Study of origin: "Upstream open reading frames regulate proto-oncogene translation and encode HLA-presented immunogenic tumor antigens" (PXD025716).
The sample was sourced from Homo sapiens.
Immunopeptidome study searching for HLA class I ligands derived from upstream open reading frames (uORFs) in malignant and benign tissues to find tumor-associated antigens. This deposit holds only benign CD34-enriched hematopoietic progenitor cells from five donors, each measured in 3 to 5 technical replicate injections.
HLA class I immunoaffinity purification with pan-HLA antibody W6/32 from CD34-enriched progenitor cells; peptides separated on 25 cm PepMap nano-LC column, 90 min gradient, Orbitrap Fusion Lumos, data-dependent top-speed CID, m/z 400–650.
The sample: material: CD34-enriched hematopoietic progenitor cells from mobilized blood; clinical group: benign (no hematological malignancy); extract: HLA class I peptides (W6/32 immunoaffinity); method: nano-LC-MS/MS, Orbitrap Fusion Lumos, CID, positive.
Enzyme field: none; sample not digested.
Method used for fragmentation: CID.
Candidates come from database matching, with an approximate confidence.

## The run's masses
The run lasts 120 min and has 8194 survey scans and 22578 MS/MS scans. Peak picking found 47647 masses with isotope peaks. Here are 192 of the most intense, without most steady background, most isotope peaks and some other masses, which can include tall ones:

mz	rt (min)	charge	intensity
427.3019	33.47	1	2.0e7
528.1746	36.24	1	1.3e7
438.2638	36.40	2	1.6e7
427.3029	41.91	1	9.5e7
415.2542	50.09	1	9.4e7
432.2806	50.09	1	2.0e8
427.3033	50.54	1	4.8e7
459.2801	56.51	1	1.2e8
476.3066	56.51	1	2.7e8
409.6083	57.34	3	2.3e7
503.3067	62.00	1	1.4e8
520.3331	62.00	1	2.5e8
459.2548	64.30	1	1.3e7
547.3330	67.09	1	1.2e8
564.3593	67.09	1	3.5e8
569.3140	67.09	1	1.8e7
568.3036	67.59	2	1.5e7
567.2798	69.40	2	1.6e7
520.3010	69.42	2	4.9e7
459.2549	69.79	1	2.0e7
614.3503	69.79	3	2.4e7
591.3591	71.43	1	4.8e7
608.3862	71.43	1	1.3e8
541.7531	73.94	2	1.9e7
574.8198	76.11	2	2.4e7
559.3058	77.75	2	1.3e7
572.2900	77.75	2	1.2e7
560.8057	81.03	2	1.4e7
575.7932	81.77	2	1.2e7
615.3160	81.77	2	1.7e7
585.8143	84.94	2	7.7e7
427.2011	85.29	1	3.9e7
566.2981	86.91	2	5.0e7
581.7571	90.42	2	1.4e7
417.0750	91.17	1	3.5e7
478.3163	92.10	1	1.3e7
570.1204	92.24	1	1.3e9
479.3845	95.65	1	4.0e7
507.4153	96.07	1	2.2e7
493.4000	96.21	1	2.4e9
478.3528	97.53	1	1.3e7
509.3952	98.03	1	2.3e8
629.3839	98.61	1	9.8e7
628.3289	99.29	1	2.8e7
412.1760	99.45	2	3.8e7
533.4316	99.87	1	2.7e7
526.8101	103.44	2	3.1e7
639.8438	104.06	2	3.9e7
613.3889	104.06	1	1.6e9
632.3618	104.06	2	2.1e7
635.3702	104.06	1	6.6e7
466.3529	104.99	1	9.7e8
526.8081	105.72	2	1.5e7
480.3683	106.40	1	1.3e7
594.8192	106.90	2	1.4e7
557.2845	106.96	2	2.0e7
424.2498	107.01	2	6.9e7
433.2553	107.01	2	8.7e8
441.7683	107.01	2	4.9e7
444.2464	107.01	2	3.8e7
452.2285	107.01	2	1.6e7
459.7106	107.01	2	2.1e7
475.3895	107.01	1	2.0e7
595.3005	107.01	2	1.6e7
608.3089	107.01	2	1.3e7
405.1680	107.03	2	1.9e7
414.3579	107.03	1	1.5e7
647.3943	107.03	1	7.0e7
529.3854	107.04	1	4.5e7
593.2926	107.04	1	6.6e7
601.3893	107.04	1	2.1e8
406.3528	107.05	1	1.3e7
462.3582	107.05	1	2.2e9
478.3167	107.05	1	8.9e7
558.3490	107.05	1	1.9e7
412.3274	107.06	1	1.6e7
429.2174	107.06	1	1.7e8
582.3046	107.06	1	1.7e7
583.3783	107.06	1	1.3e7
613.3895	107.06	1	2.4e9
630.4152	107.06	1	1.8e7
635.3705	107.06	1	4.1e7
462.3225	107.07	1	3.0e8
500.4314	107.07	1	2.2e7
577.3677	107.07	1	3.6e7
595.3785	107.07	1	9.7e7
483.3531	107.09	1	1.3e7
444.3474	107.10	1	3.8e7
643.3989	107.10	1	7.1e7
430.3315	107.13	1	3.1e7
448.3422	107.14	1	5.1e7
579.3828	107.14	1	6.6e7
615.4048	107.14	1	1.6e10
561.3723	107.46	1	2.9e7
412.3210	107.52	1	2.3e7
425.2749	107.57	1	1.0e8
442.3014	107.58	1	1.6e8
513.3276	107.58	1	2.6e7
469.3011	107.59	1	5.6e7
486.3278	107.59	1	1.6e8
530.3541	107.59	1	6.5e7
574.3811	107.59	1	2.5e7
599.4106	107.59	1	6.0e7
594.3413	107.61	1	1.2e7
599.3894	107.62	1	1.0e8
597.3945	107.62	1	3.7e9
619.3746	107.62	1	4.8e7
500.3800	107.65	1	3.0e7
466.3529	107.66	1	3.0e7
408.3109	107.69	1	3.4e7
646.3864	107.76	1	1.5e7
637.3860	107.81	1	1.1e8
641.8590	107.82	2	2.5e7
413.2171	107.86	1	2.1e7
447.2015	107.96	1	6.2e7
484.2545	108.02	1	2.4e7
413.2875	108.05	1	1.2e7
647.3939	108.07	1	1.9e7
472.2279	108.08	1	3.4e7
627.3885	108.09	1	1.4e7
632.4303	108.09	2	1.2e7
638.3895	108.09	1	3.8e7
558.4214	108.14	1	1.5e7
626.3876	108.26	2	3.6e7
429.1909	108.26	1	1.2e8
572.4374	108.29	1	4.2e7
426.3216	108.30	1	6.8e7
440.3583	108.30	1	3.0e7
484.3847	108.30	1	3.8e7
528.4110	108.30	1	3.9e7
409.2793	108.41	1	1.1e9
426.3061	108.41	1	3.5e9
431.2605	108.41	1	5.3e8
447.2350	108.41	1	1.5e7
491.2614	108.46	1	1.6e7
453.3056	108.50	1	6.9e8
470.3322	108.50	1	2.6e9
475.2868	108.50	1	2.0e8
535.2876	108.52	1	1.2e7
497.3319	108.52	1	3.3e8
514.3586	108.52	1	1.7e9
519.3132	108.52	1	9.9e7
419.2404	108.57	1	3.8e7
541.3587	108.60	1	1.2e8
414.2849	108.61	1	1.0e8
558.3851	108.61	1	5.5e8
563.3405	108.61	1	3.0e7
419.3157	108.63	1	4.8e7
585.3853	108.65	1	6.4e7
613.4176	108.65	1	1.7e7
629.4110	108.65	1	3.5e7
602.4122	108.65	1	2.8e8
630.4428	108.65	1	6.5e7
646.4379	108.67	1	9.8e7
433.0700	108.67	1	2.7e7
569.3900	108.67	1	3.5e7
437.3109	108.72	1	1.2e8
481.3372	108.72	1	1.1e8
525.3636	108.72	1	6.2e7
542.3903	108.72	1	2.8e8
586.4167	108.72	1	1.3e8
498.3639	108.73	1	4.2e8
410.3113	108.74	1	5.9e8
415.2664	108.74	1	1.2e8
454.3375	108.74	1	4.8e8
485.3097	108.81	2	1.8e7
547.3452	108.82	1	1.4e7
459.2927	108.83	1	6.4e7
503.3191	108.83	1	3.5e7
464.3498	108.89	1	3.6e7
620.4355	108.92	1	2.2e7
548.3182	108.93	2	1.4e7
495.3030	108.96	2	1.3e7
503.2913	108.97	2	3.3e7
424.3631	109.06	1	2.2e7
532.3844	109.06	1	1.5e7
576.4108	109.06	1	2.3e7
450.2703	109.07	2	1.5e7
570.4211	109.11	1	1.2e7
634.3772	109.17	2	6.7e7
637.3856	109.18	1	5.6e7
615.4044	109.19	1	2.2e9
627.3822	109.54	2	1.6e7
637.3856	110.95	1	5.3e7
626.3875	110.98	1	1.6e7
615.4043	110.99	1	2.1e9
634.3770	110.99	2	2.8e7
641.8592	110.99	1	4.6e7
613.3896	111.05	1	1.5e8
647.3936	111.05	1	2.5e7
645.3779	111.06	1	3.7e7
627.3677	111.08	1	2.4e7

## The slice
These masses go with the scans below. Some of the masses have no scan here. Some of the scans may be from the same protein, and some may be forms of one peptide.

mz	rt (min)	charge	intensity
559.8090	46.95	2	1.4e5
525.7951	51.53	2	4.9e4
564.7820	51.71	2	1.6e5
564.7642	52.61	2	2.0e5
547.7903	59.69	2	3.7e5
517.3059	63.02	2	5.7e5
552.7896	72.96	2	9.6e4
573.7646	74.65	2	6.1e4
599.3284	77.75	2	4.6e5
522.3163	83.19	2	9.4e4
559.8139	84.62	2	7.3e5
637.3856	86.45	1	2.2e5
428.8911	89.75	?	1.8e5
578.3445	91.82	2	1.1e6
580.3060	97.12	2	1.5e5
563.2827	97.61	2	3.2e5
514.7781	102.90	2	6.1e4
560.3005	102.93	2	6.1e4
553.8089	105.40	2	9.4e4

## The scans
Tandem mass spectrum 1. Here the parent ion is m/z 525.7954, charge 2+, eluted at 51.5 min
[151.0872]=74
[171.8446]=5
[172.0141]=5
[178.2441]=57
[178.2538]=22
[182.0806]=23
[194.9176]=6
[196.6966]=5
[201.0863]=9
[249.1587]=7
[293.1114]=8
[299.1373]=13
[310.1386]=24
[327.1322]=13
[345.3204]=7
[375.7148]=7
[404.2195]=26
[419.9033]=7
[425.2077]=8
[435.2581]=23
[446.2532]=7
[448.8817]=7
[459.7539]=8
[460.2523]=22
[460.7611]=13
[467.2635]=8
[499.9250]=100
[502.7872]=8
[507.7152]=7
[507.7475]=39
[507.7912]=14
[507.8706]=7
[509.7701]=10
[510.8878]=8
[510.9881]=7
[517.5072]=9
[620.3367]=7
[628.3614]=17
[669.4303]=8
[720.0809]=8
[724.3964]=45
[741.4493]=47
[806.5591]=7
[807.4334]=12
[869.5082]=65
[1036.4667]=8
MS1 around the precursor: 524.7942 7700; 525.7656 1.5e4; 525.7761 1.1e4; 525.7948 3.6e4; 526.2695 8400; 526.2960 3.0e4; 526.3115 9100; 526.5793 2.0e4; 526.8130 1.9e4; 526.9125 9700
Proposed sequence: AEVKSLIQY 99%
Fragment annotation: 869.5082 = b8, 741.4493 = b7, 310.1386 = y2, 435.2581 = b8(2+), 182.0806 = y1, 628.3614 = b6, 201.0863 = b2, 293.1114 = y2-NH3

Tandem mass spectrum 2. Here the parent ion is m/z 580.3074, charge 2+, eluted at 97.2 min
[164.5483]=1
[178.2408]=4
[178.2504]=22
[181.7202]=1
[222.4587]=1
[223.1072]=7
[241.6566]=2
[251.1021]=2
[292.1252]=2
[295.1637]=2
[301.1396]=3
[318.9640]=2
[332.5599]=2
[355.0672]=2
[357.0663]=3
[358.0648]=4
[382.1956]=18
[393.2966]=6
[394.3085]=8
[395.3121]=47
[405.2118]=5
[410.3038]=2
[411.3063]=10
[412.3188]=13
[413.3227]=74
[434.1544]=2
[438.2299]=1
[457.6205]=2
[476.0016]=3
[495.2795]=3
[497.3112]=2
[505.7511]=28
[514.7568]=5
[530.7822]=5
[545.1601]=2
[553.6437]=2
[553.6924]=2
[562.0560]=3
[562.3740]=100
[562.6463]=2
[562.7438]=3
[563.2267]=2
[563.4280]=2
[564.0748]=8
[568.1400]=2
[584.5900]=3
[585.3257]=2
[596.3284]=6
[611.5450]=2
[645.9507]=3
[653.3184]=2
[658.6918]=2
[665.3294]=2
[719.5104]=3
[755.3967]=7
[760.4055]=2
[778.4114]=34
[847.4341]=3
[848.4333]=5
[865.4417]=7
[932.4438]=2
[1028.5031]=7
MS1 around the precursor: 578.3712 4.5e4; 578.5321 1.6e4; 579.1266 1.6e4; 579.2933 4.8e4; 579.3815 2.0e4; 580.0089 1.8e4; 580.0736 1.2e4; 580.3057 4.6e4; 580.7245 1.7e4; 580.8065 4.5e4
Proposed sequence: QYLPYISYL 99%
Fragment annotation: 778.4114 = b6, 382.1956 = y3, 755.3967 = y6, 865.4417 = b7, 1028.5031 = b8, 405.2118 = b3, 495.2795 = y4, 847.4341 = b7-H2O, 665.3294 = b5, 760.4055 = b6-H2O, 295.1637 = y2, 292.1252 = b2

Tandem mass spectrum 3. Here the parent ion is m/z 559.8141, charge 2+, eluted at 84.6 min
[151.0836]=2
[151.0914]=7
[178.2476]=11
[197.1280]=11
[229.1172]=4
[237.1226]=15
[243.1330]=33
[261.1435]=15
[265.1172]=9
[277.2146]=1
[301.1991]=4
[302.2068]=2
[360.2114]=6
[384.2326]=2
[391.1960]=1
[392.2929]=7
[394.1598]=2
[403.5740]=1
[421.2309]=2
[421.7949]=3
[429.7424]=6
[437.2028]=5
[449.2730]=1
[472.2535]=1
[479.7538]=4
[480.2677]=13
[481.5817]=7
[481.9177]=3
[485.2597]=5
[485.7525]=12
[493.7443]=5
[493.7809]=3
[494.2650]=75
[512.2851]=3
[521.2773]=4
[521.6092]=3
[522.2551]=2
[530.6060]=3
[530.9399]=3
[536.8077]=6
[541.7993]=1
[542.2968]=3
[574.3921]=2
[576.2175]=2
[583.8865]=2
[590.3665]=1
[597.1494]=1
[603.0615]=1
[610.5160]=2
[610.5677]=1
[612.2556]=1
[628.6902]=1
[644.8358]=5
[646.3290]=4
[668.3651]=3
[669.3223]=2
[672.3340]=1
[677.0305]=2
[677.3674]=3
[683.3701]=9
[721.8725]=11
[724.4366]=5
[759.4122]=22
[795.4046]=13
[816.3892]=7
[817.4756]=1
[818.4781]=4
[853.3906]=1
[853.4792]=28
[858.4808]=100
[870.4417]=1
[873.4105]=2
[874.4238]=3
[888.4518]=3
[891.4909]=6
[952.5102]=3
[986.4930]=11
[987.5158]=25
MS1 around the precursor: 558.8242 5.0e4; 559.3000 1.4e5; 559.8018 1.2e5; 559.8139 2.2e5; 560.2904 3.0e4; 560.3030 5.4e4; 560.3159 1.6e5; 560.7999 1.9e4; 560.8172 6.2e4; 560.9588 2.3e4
Proposed sequence: NIRDFLVEI 99%
Fragment annotation: 858.4808 = b7, 494.2650 = b8(2+), 243.1330 = y2-H2O, 987.5158 = b8, 759.4122 = b6, 261.1435 = y2, 485.7525 = b8-NH3(2+), 429.7424 = b7(2+), 891.4909 = y7, 360.2114 = y3, 485.2597 = b8-H2O(2+), 646.3290 = b5, 229.1172 = internal VE, 493.7809 = y8-H2O(2+), 384.2326 = b3, 421.2309 = b7-NH3(2+)

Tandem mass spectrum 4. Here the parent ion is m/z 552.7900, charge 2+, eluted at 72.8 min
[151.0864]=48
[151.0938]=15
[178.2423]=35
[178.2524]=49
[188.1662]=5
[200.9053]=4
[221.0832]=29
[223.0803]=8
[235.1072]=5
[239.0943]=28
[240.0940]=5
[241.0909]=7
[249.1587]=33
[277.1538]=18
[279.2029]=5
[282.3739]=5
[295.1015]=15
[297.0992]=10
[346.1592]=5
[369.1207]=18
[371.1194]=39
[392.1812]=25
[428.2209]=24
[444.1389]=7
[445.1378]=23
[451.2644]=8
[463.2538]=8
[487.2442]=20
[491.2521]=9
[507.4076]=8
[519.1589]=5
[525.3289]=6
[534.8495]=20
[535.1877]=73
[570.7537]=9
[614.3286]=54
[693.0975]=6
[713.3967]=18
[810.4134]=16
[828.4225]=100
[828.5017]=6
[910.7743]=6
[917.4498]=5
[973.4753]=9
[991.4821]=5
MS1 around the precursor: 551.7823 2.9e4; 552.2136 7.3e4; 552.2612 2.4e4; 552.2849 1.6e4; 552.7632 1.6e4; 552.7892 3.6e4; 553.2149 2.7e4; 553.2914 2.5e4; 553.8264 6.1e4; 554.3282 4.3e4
Proposed sequence: IYDVYRYL 99%
Fragment annotation: 828.4225 = y6, 614.3286 = y4, 249.1587 = a2, 392.1812 = b3, 487.2442 = b7(2+), 713.3967 = y5, 277.1538 = b2, 810.4134 = b6, 973.4753 = b7, 491.2521 = b4, 463.2538 = a4, 451.2644 = y3, 991.4821 = y7

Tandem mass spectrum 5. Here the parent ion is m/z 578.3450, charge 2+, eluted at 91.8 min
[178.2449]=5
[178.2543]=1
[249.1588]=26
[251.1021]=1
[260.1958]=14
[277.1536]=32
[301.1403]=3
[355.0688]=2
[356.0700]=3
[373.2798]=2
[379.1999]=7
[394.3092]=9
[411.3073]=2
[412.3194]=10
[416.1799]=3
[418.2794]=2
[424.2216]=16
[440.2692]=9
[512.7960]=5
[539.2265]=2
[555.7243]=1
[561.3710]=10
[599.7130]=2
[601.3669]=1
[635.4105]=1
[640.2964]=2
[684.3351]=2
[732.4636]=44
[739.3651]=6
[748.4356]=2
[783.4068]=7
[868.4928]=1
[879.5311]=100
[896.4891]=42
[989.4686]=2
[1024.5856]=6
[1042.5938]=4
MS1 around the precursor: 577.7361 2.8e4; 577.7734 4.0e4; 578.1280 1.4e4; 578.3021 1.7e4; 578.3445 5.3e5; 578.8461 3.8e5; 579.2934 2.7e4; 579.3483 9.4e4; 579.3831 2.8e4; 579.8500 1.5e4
Proposed sequence: IYFPYVLKI 99%
Fragment annotation: 879.5311 = y7, 732.4636 = y6, 896.4891 = b7, 277.1536 = b2, 249.1588 = a2, 424.2216 = b3, 260.1958 = y2, 440.2692 = y7(2+), 783.4068 = b6, 1024.5856 = b8, 512.7960 = b8(2+), 1042.5938 = y8, 373.2798 = y3, 684.3351 = b5, 635.4105 = y5, 868.4928 = a7, 601.3669 = internal PYVLK

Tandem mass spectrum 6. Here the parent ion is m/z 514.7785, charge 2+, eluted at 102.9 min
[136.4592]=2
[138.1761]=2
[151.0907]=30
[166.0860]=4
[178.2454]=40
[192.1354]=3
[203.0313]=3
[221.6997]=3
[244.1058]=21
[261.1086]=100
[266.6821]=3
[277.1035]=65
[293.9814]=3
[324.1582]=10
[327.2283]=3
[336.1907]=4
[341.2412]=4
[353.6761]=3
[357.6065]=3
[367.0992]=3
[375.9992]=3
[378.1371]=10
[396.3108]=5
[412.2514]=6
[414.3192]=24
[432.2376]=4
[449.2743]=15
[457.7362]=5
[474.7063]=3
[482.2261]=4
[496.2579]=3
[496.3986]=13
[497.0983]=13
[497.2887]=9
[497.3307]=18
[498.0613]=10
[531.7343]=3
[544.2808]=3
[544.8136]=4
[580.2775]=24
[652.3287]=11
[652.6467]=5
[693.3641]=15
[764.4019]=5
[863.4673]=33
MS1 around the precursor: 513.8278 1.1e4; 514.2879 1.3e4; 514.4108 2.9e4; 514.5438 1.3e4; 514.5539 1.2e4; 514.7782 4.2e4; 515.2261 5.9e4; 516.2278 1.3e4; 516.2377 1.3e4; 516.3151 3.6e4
Proposed sequence: VYM(ox)GLLAVF 95%
Fragment annotation: 863.4673 = b8, 580.2775 = b5, 693.3641 = b6, 449.2743 = y4, 764.4019 = b7, 336.1907 = y3, 166.0860 = y1

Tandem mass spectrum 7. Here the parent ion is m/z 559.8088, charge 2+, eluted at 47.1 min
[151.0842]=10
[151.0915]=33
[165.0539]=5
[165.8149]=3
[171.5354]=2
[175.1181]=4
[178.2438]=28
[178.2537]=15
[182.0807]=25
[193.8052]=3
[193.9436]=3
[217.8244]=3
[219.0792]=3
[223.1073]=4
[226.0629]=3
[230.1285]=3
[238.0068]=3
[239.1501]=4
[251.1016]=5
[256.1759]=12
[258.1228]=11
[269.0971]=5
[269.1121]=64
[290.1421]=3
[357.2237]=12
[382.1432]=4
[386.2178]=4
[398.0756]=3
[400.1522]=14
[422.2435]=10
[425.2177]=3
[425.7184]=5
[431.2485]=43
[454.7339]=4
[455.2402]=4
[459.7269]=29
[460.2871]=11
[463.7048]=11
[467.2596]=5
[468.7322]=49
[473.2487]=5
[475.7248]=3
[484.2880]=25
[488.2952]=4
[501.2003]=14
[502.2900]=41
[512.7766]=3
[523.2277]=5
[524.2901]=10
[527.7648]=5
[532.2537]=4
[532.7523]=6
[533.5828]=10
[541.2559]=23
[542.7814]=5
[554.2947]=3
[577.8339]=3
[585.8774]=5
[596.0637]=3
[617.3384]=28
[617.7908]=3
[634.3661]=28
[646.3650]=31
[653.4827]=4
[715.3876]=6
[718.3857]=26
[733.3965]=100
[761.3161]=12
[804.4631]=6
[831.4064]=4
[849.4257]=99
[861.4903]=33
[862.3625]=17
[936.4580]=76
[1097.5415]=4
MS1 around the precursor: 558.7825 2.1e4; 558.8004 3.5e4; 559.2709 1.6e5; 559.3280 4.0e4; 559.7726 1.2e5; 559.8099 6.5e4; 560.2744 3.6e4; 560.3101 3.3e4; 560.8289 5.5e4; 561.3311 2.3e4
Proposed sequence: AWKSWTALR 99%
Fragment annotation: 733.3965 = y6, 431.2485 = y7(2+), 861.4903 = y7, 646.3650 = y5, 460.2871 = y4, 258.1228 = b2, 422.2435 = y7-H2O(2+), 524.2901 = y8(2+), 715.3876 = y6-H2O, 473.2487 = b4, 455.2402 = b4-H2O, 175.1181 = y1, 386.2178 = b3, 831.4064 = b7, 230.1285 = a2
Likely co-fragmented peptide: VRTPYTMSY (2+, m/z 559.27): 182.0807 = y1, 256.1759 = b2, 269.1121 = y2, 357.2237 = b3, 400.1522 = y3, 501.2003 = y4, 617.3384 = b5, 718.3857 = b6, 761.3161 = y6, 849.4257 = b7, 862.3625 = y7, 936.4580 = b8

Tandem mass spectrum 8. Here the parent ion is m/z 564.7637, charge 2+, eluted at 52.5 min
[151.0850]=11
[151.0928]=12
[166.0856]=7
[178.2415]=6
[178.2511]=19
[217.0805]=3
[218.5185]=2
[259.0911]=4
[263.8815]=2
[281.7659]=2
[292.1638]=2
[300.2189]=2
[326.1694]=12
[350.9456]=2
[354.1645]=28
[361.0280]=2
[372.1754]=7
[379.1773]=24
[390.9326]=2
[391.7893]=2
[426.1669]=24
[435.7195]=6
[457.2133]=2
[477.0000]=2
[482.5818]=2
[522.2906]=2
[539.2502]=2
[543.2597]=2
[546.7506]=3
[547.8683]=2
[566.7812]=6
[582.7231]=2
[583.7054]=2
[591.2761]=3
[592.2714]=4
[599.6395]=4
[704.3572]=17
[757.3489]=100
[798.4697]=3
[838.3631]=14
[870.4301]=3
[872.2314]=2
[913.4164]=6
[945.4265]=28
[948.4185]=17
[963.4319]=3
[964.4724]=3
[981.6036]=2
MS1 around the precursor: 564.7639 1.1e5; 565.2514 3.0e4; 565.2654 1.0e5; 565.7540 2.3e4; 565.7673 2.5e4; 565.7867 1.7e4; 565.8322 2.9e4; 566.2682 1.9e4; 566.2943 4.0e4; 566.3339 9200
Proposed sequence: EEIPVHEEF 90%
Fragment annotation: 757.3489 = y6, 354.1645 = b3-H2O, 945.4265 = b8-H2O, 379.1773 = y6(2+), 166.0856 = y1, 372.1754 = b3, 435.7195 = y7(2+), 259.0911 = b2, 592.2714 = internal PVHEE, 870.4301 = y7, 963.4319 = b8
Likely co-fragmented peptide: KYPSDLPYM(ox) (2+, m/z 565.27): 292.1638 = b2, 426.1669 = y3, 539.2502 = y4, 591.2761 = b5, 704.3572 = b6, 838.3631 = y7, 964.4724 = b8

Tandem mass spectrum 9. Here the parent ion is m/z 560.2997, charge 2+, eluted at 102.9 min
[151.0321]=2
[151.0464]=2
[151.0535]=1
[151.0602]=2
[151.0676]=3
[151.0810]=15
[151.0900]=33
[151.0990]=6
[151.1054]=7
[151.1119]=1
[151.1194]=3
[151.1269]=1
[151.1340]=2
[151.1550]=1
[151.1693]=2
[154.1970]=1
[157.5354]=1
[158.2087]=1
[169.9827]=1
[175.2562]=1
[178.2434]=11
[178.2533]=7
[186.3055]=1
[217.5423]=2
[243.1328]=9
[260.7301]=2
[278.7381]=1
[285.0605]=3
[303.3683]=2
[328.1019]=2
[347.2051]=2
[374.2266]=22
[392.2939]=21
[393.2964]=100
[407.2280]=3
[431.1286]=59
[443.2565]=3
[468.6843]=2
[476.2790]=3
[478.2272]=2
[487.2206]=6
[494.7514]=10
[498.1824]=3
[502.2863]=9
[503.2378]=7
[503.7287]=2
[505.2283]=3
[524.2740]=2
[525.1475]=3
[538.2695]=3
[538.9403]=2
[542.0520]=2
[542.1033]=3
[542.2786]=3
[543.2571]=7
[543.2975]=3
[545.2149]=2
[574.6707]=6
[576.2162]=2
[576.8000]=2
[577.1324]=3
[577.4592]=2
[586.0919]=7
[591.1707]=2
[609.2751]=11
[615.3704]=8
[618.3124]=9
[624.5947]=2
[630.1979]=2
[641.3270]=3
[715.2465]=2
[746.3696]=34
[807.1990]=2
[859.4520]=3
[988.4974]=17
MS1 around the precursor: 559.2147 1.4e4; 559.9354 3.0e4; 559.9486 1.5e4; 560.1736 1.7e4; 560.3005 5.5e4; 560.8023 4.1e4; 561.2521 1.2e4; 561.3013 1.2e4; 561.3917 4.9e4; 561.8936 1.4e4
Proposed sequence: EEFVLQLEL 99%
Fragment annotation: 746.3696 = b6, 374.2266 = y3, 988.4974 = b8, 618.3124 = b5, 502.2863 = y4, 243.1328 = y2-H2O, 615.3704 = y5, 487.2206 = b4-H2O, 505.2283 = b4, 859.4520 = b7

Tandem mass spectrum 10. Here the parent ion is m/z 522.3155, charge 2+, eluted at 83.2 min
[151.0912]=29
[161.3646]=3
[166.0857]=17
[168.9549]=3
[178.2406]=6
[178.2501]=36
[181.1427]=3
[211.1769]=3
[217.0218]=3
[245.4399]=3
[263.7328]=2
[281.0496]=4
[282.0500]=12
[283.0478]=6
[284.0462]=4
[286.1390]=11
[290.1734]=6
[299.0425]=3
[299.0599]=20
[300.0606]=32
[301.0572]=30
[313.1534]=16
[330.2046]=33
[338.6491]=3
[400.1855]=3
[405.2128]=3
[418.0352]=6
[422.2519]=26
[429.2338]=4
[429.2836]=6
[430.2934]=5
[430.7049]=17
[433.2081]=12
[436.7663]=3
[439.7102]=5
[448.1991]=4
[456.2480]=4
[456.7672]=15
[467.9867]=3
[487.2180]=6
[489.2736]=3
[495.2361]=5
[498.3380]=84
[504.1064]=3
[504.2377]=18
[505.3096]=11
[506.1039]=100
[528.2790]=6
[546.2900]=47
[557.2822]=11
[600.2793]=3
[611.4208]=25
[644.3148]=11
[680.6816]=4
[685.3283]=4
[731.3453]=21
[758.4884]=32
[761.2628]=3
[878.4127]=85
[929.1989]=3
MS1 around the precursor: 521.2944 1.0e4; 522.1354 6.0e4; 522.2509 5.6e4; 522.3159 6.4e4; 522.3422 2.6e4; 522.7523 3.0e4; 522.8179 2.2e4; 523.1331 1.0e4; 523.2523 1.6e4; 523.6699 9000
Proposed sequence: TPSFLRPLL 95%
Fragment annotation: 498.3380 = y4, 546.2900 = b5, 758.4884 = y6, 611.4208 = y5, 456.7672 = b8(2+), 433.2081 = b4, 286.1390 = b3, 528.2790 = b5-H2O, 405.2128 = a4

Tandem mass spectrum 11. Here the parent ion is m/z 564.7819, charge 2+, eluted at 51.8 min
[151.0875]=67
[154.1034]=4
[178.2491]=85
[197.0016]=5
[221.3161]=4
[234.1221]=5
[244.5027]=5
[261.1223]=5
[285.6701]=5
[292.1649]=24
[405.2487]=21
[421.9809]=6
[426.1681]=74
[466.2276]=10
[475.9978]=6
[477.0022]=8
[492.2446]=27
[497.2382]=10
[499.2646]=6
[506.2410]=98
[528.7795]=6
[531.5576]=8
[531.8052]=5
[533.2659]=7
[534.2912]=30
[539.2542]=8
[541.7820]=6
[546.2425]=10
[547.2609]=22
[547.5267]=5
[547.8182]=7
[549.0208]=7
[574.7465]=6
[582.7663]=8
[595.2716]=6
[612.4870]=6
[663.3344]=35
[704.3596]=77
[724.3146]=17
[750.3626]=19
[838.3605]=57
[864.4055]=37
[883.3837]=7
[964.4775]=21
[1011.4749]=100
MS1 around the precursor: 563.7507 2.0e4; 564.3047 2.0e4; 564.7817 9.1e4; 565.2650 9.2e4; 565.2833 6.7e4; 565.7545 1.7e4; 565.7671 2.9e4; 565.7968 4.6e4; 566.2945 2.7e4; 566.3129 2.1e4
Proposed sequence: KYLEESNFV 99%
Fragment annotation: 1011.4749 = b8, 506.2410 = b8(2+), 864.4055 = b7, 663.3344 = b5, 534.2912 = b4, 292.1649 = b2, 405.2487 = b3, 750.3626 = b6, 724.3146 = y6, 466.2276 = y4, 497.2382 = b8-H2O(2+), 595.2716 = y5
Likely co-fragmented peptide: KYPSDLPYM(ox) (2+, m/z 565.27): 426.1681 = y3, 539.2542 = y4, 704.3596 = b6, 838.3605 = y7, 964.4775 = b8

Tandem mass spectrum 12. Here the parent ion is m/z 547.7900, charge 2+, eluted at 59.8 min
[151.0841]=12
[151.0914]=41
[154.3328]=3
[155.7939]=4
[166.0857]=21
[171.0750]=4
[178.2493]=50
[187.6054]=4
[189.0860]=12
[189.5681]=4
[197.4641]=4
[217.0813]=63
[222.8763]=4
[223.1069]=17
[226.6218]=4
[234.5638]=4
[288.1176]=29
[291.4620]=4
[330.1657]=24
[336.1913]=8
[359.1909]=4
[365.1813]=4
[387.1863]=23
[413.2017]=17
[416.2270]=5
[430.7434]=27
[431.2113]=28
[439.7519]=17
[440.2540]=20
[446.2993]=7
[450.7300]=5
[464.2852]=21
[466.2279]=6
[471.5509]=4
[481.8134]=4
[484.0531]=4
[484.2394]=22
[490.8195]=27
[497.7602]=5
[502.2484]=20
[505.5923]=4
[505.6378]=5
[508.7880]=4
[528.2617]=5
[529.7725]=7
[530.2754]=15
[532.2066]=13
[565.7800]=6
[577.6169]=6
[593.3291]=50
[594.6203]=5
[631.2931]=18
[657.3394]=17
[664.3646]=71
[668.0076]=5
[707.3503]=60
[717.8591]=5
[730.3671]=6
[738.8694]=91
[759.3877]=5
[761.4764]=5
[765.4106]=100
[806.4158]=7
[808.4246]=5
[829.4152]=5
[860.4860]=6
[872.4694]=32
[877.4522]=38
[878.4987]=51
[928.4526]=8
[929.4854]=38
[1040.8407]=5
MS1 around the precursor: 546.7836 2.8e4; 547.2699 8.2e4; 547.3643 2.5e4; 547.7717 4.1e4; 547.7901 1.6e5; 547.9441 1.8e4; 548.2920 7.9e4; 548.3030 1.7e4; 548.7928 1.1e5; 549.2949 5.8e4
Proposed sequence: SELTAEKLGF 99%
Fragment annotation: 765.4106 = y7, 664.3646 = y6, 217.0813 = b2, 878.4987 = y8, 593.3291 = y5, 929.4854 = b9, 872.4694 = b8, 431.2113 = b4, 430.7434 = y8-H2O(2+), 330.1657 = b3, 484.2394 = b5-H2O, 166.0857 = y1, 464.2852 = y4, 502.2484 = b5, 631.2931 = b6, 223.1069 = y2, 413.2017 = b4-H2O, 439.7519 = y8(2+), 189.0860 = a2, 336.1913 = y3, 860.4860 = y8-H2O, 759.3877 = b7

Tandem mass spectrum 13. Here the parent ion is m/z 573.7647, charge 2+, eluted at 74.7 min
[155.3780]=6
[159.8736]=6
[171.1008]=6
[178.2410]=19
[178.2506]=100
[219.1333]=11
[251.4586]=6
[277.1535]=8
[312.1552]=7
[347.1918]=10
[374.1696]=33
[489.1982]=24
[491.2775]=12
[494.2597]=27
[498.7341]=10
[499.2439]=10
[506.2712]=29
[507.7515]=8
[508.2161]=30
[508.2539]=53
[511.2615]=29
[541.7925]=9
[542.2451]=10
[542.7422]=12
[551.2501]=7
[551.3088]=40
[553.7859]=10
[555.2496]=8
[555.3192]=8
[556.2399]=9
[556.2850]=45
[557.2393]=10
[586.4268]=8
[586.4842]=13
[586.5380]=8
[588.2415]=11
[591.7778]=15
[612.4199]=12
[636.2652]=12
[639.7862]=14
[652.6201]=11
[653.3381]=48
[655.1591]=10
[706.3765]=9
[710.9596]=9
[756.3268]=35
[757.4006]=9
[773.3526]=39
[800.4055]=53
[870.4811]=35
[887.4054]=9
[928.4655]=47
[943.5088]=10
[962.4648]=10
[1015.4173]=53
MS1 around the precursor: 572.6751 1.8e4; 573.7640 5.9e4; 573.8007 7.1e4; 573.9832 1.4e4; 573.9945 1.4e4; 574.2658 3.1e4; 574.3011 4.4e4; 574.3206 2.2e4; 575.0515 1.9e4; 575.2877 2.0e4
Proposed sequence: (pyro)-QYVDFHNQL 99%
Fragment annotation: 1015.4173 = b8, 773.3526 = y6, 756.3268 = y6-NH3, 374.1696 = b3, 508.2161 = b8(2+), 511.2615 = y4, 489.1982 = b4, 636.2652 = b5
Likely co-fragmented peptide: RYSVFFQSL (2+, m/z 573.80): 219.1333 = y2, 347.1918 = y3, 494.2597 = y4, 506.2712 = b4, 653.3381 = b5, 800.4055 = b6, 928.4655 = b7

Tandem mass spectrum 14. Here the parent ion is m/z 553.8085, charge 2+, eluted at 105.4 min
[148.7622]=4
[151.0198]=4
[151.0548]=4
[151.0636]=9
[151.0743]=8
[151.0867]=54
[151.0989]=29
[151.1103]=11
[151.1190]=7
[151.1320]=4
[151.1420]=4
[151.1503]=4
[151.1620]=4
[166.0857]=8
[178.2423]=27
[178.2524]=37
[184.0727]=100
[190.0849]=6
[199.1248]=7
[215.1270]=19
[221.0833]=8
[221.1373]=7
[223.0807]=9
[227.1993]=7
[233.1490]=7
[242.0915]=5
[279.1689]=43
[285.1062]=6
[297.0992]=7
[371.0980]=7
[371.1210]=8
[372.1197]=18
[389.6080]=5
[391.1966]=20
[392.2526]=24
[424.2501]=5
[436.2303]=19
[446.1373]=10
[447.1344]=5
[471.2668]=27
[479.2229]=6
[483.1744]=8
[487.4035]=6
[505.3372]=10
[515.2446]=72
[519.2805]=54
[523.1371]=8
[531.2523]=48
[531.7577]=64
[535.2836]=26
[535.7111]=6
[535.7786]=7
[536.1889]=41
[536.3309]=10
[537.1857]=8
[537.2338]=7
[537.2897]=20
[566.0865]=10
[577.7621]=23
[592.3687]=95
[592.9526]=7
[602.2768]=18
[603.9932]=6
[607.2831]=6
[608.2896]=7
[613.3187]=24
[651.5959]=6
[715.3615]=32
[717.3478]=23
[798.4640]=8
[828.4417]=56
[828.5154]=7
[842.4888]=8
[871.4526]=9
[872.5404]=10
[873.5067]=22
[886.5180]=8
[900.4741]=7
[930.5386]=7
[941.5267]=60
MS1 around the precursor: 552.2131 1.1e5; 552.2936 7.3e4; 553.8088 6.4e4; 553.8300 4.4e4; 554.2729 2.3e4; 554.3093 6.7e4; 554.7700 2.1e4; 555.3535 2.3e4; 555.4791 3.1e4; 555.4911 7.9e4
Proposed sequence: TENGLSLILF 98%
Fragment annotation: 592.3687 = y5, 515.2446 = b5, 941.5267 = b9, 828.4417 = b8, 279.1689 = y2, 715.3615 = b7, 392.2526 = y3, 602.2768 = b6, 505.3372 = y4, 166.0857 = y1

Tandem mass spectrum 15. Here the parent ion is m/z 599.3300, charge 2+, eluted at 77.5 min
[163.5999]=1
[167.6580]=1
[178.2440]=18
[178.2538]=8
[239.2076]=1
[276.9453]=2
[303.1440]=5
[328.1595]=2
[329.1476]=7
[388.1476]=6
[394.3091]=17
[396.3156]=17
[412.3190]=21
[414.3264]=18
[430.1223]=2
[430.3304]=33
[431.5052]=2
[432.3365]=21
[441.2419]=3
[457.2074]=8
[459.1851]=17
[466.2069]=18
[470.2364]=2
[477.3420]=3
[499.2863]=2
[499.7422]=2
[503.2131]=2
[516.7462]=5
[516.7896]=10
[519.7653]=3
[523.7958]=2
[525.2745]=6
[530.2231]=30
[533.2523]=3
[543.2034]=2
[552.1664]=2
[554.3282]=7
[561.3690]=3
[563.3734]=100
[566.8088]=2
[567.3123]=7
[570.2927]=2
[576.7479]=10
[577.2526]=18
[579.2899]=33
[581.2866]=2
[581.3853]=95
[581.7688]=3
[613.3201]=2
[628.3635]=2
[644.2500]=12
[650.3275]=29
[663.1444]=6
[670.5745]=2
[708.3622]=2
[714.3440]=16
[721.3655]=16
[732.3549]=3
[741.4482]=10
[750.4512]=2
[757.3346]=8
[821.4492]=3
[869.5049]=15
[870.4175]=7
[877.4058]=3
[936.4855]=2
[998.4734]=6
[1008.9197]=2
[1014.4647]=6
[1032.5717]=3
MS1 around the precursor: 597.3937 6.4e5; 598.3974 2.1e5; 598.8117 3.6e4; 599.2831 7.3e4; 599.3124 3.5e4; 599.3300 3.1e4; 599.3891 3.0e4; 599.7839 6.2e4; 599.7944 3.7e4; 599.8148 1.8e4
Compared with scan 1, the neutral mass is about 147.07 Da heavier. The peaks in common include scan 1's b6, b7 and b8. Moved by the same mass: that scan's y1 to 329.1476 (y2 here), y2 to 457.2074 (y3 here).
Proposed sequence: AEVKSLIQYF 90%
Fragment annotation: 869.5049 = b8, 741.4482 = b7, 516.7896 = b9(2+), 457.2074 = y3, 329.1476 = y2, 1032.5717 = b9, 441.2419 = y7-NH3(2+), 628.3635 = b6, 570.2927 = y4, 499.2863 = y8(2+)
Likely co-fragmented peptide: EEFAAALYHF (2+, m/z 599.28): 303.1440 = y2, 466.2069 = y3, 579.2899 = y4, 650.3275 = y5, 721.3655 = y6, 732.3549 = b7

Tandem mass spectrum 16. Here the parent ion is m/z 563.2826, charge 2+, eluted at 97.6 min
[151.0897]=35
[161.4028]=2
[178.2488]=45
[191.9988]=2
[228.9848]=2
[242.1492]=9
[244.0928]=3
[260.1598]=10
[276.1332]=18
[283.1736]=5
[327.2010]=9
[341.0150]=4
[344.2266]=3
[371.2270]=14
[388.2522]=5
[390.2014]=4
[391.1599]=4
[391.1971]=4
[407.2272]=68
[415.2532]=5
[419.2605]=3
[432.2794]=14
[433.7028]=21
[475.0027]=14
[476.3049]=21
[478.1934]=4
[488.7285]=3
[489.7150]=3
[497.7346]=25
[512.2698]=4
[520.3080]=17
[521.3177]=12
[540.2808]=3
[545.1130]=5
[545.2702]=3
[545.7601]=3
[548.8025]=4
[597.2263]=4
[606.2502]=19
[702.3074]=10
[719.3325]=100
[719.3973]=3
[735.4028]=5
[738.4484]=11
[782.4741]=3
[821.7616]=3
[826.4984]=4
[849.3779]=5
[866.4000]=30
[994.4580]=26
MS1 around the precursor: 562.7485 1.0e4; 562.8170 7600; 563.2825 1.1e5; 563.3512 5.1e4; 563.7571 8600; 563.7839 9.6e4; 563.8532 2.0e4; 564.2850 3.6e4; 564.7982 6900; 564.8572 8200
Proposed sequence: NEFSQIFQL 99%
Fragment annotation: 719.3325 = b6, 407.2272 = y3, 866.4000 = b7, 994.4580 = b8, 606.2502 = b5, 276.1332 = internal FQ, 520.3080 = y4, 702.3074 = b6-NH3, 260.1598 = y2, 242.1492 = y2-H2O, 849.3779 = b7-NH3, 735.4028 = y6, 478.1934 = b4, 391.1599 = b3, 390.2014 = y3-NH3, 244.0928 = b2

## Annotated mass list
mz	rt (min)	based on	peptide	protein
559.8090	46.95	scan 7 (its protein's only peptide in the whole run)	AWKSWTALR	TMX3 (rests on one peptide)
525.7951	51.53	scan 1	AEVKSLIQY	SPG11
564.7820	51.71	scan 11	KYLEESNFV	SYK
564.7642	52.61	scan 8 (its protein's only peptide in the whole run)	EEIPVHEEF	LDAH (rests on one peptide)
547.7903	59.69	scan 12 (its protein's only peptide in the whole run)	SELTAEKLGF	CCT5 (rests on one peptide)
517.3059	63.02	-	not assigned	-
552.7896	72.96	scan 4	IYDVYRYL	EIF4A3
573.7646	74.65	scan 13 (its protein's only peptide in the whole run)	(pyro)-QYVDFHNQL	ERCC5 (rests on one peptide)
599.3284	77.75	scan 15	AEVKSLIQYF	SPG11
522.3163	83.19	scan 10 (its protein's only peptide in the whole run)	TPSFLRPLL	LRIG3 (rests on one peptide)
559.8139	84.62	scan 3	NIRDFLVEI	SPG11
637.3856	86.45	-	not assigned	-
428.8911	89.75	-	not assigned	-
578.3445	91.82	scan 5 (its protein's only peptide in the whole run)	IYFPYVLKI	HACD4 (rests on one peptide)
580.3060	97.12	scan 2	QYLPYISYL	WDR81
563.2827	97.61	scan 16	NEFSQIFQL	XPO1
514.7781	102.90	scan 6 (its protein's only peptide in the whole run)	VYM(ox)GLLAVF	DPAGT1 (rests on one peptide)
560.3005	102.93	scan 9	EEFVLQLEL	GTF3C1
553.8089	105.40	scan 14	TENGLSLILF	SPG11

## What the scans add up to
- Scans 1, 3, 14 and 15: 4 peptides of Spatacsin (SPG11, Q96JI7). These scans cover residues 485-494, 767-775 and 1386-1395 of its 2443 residues.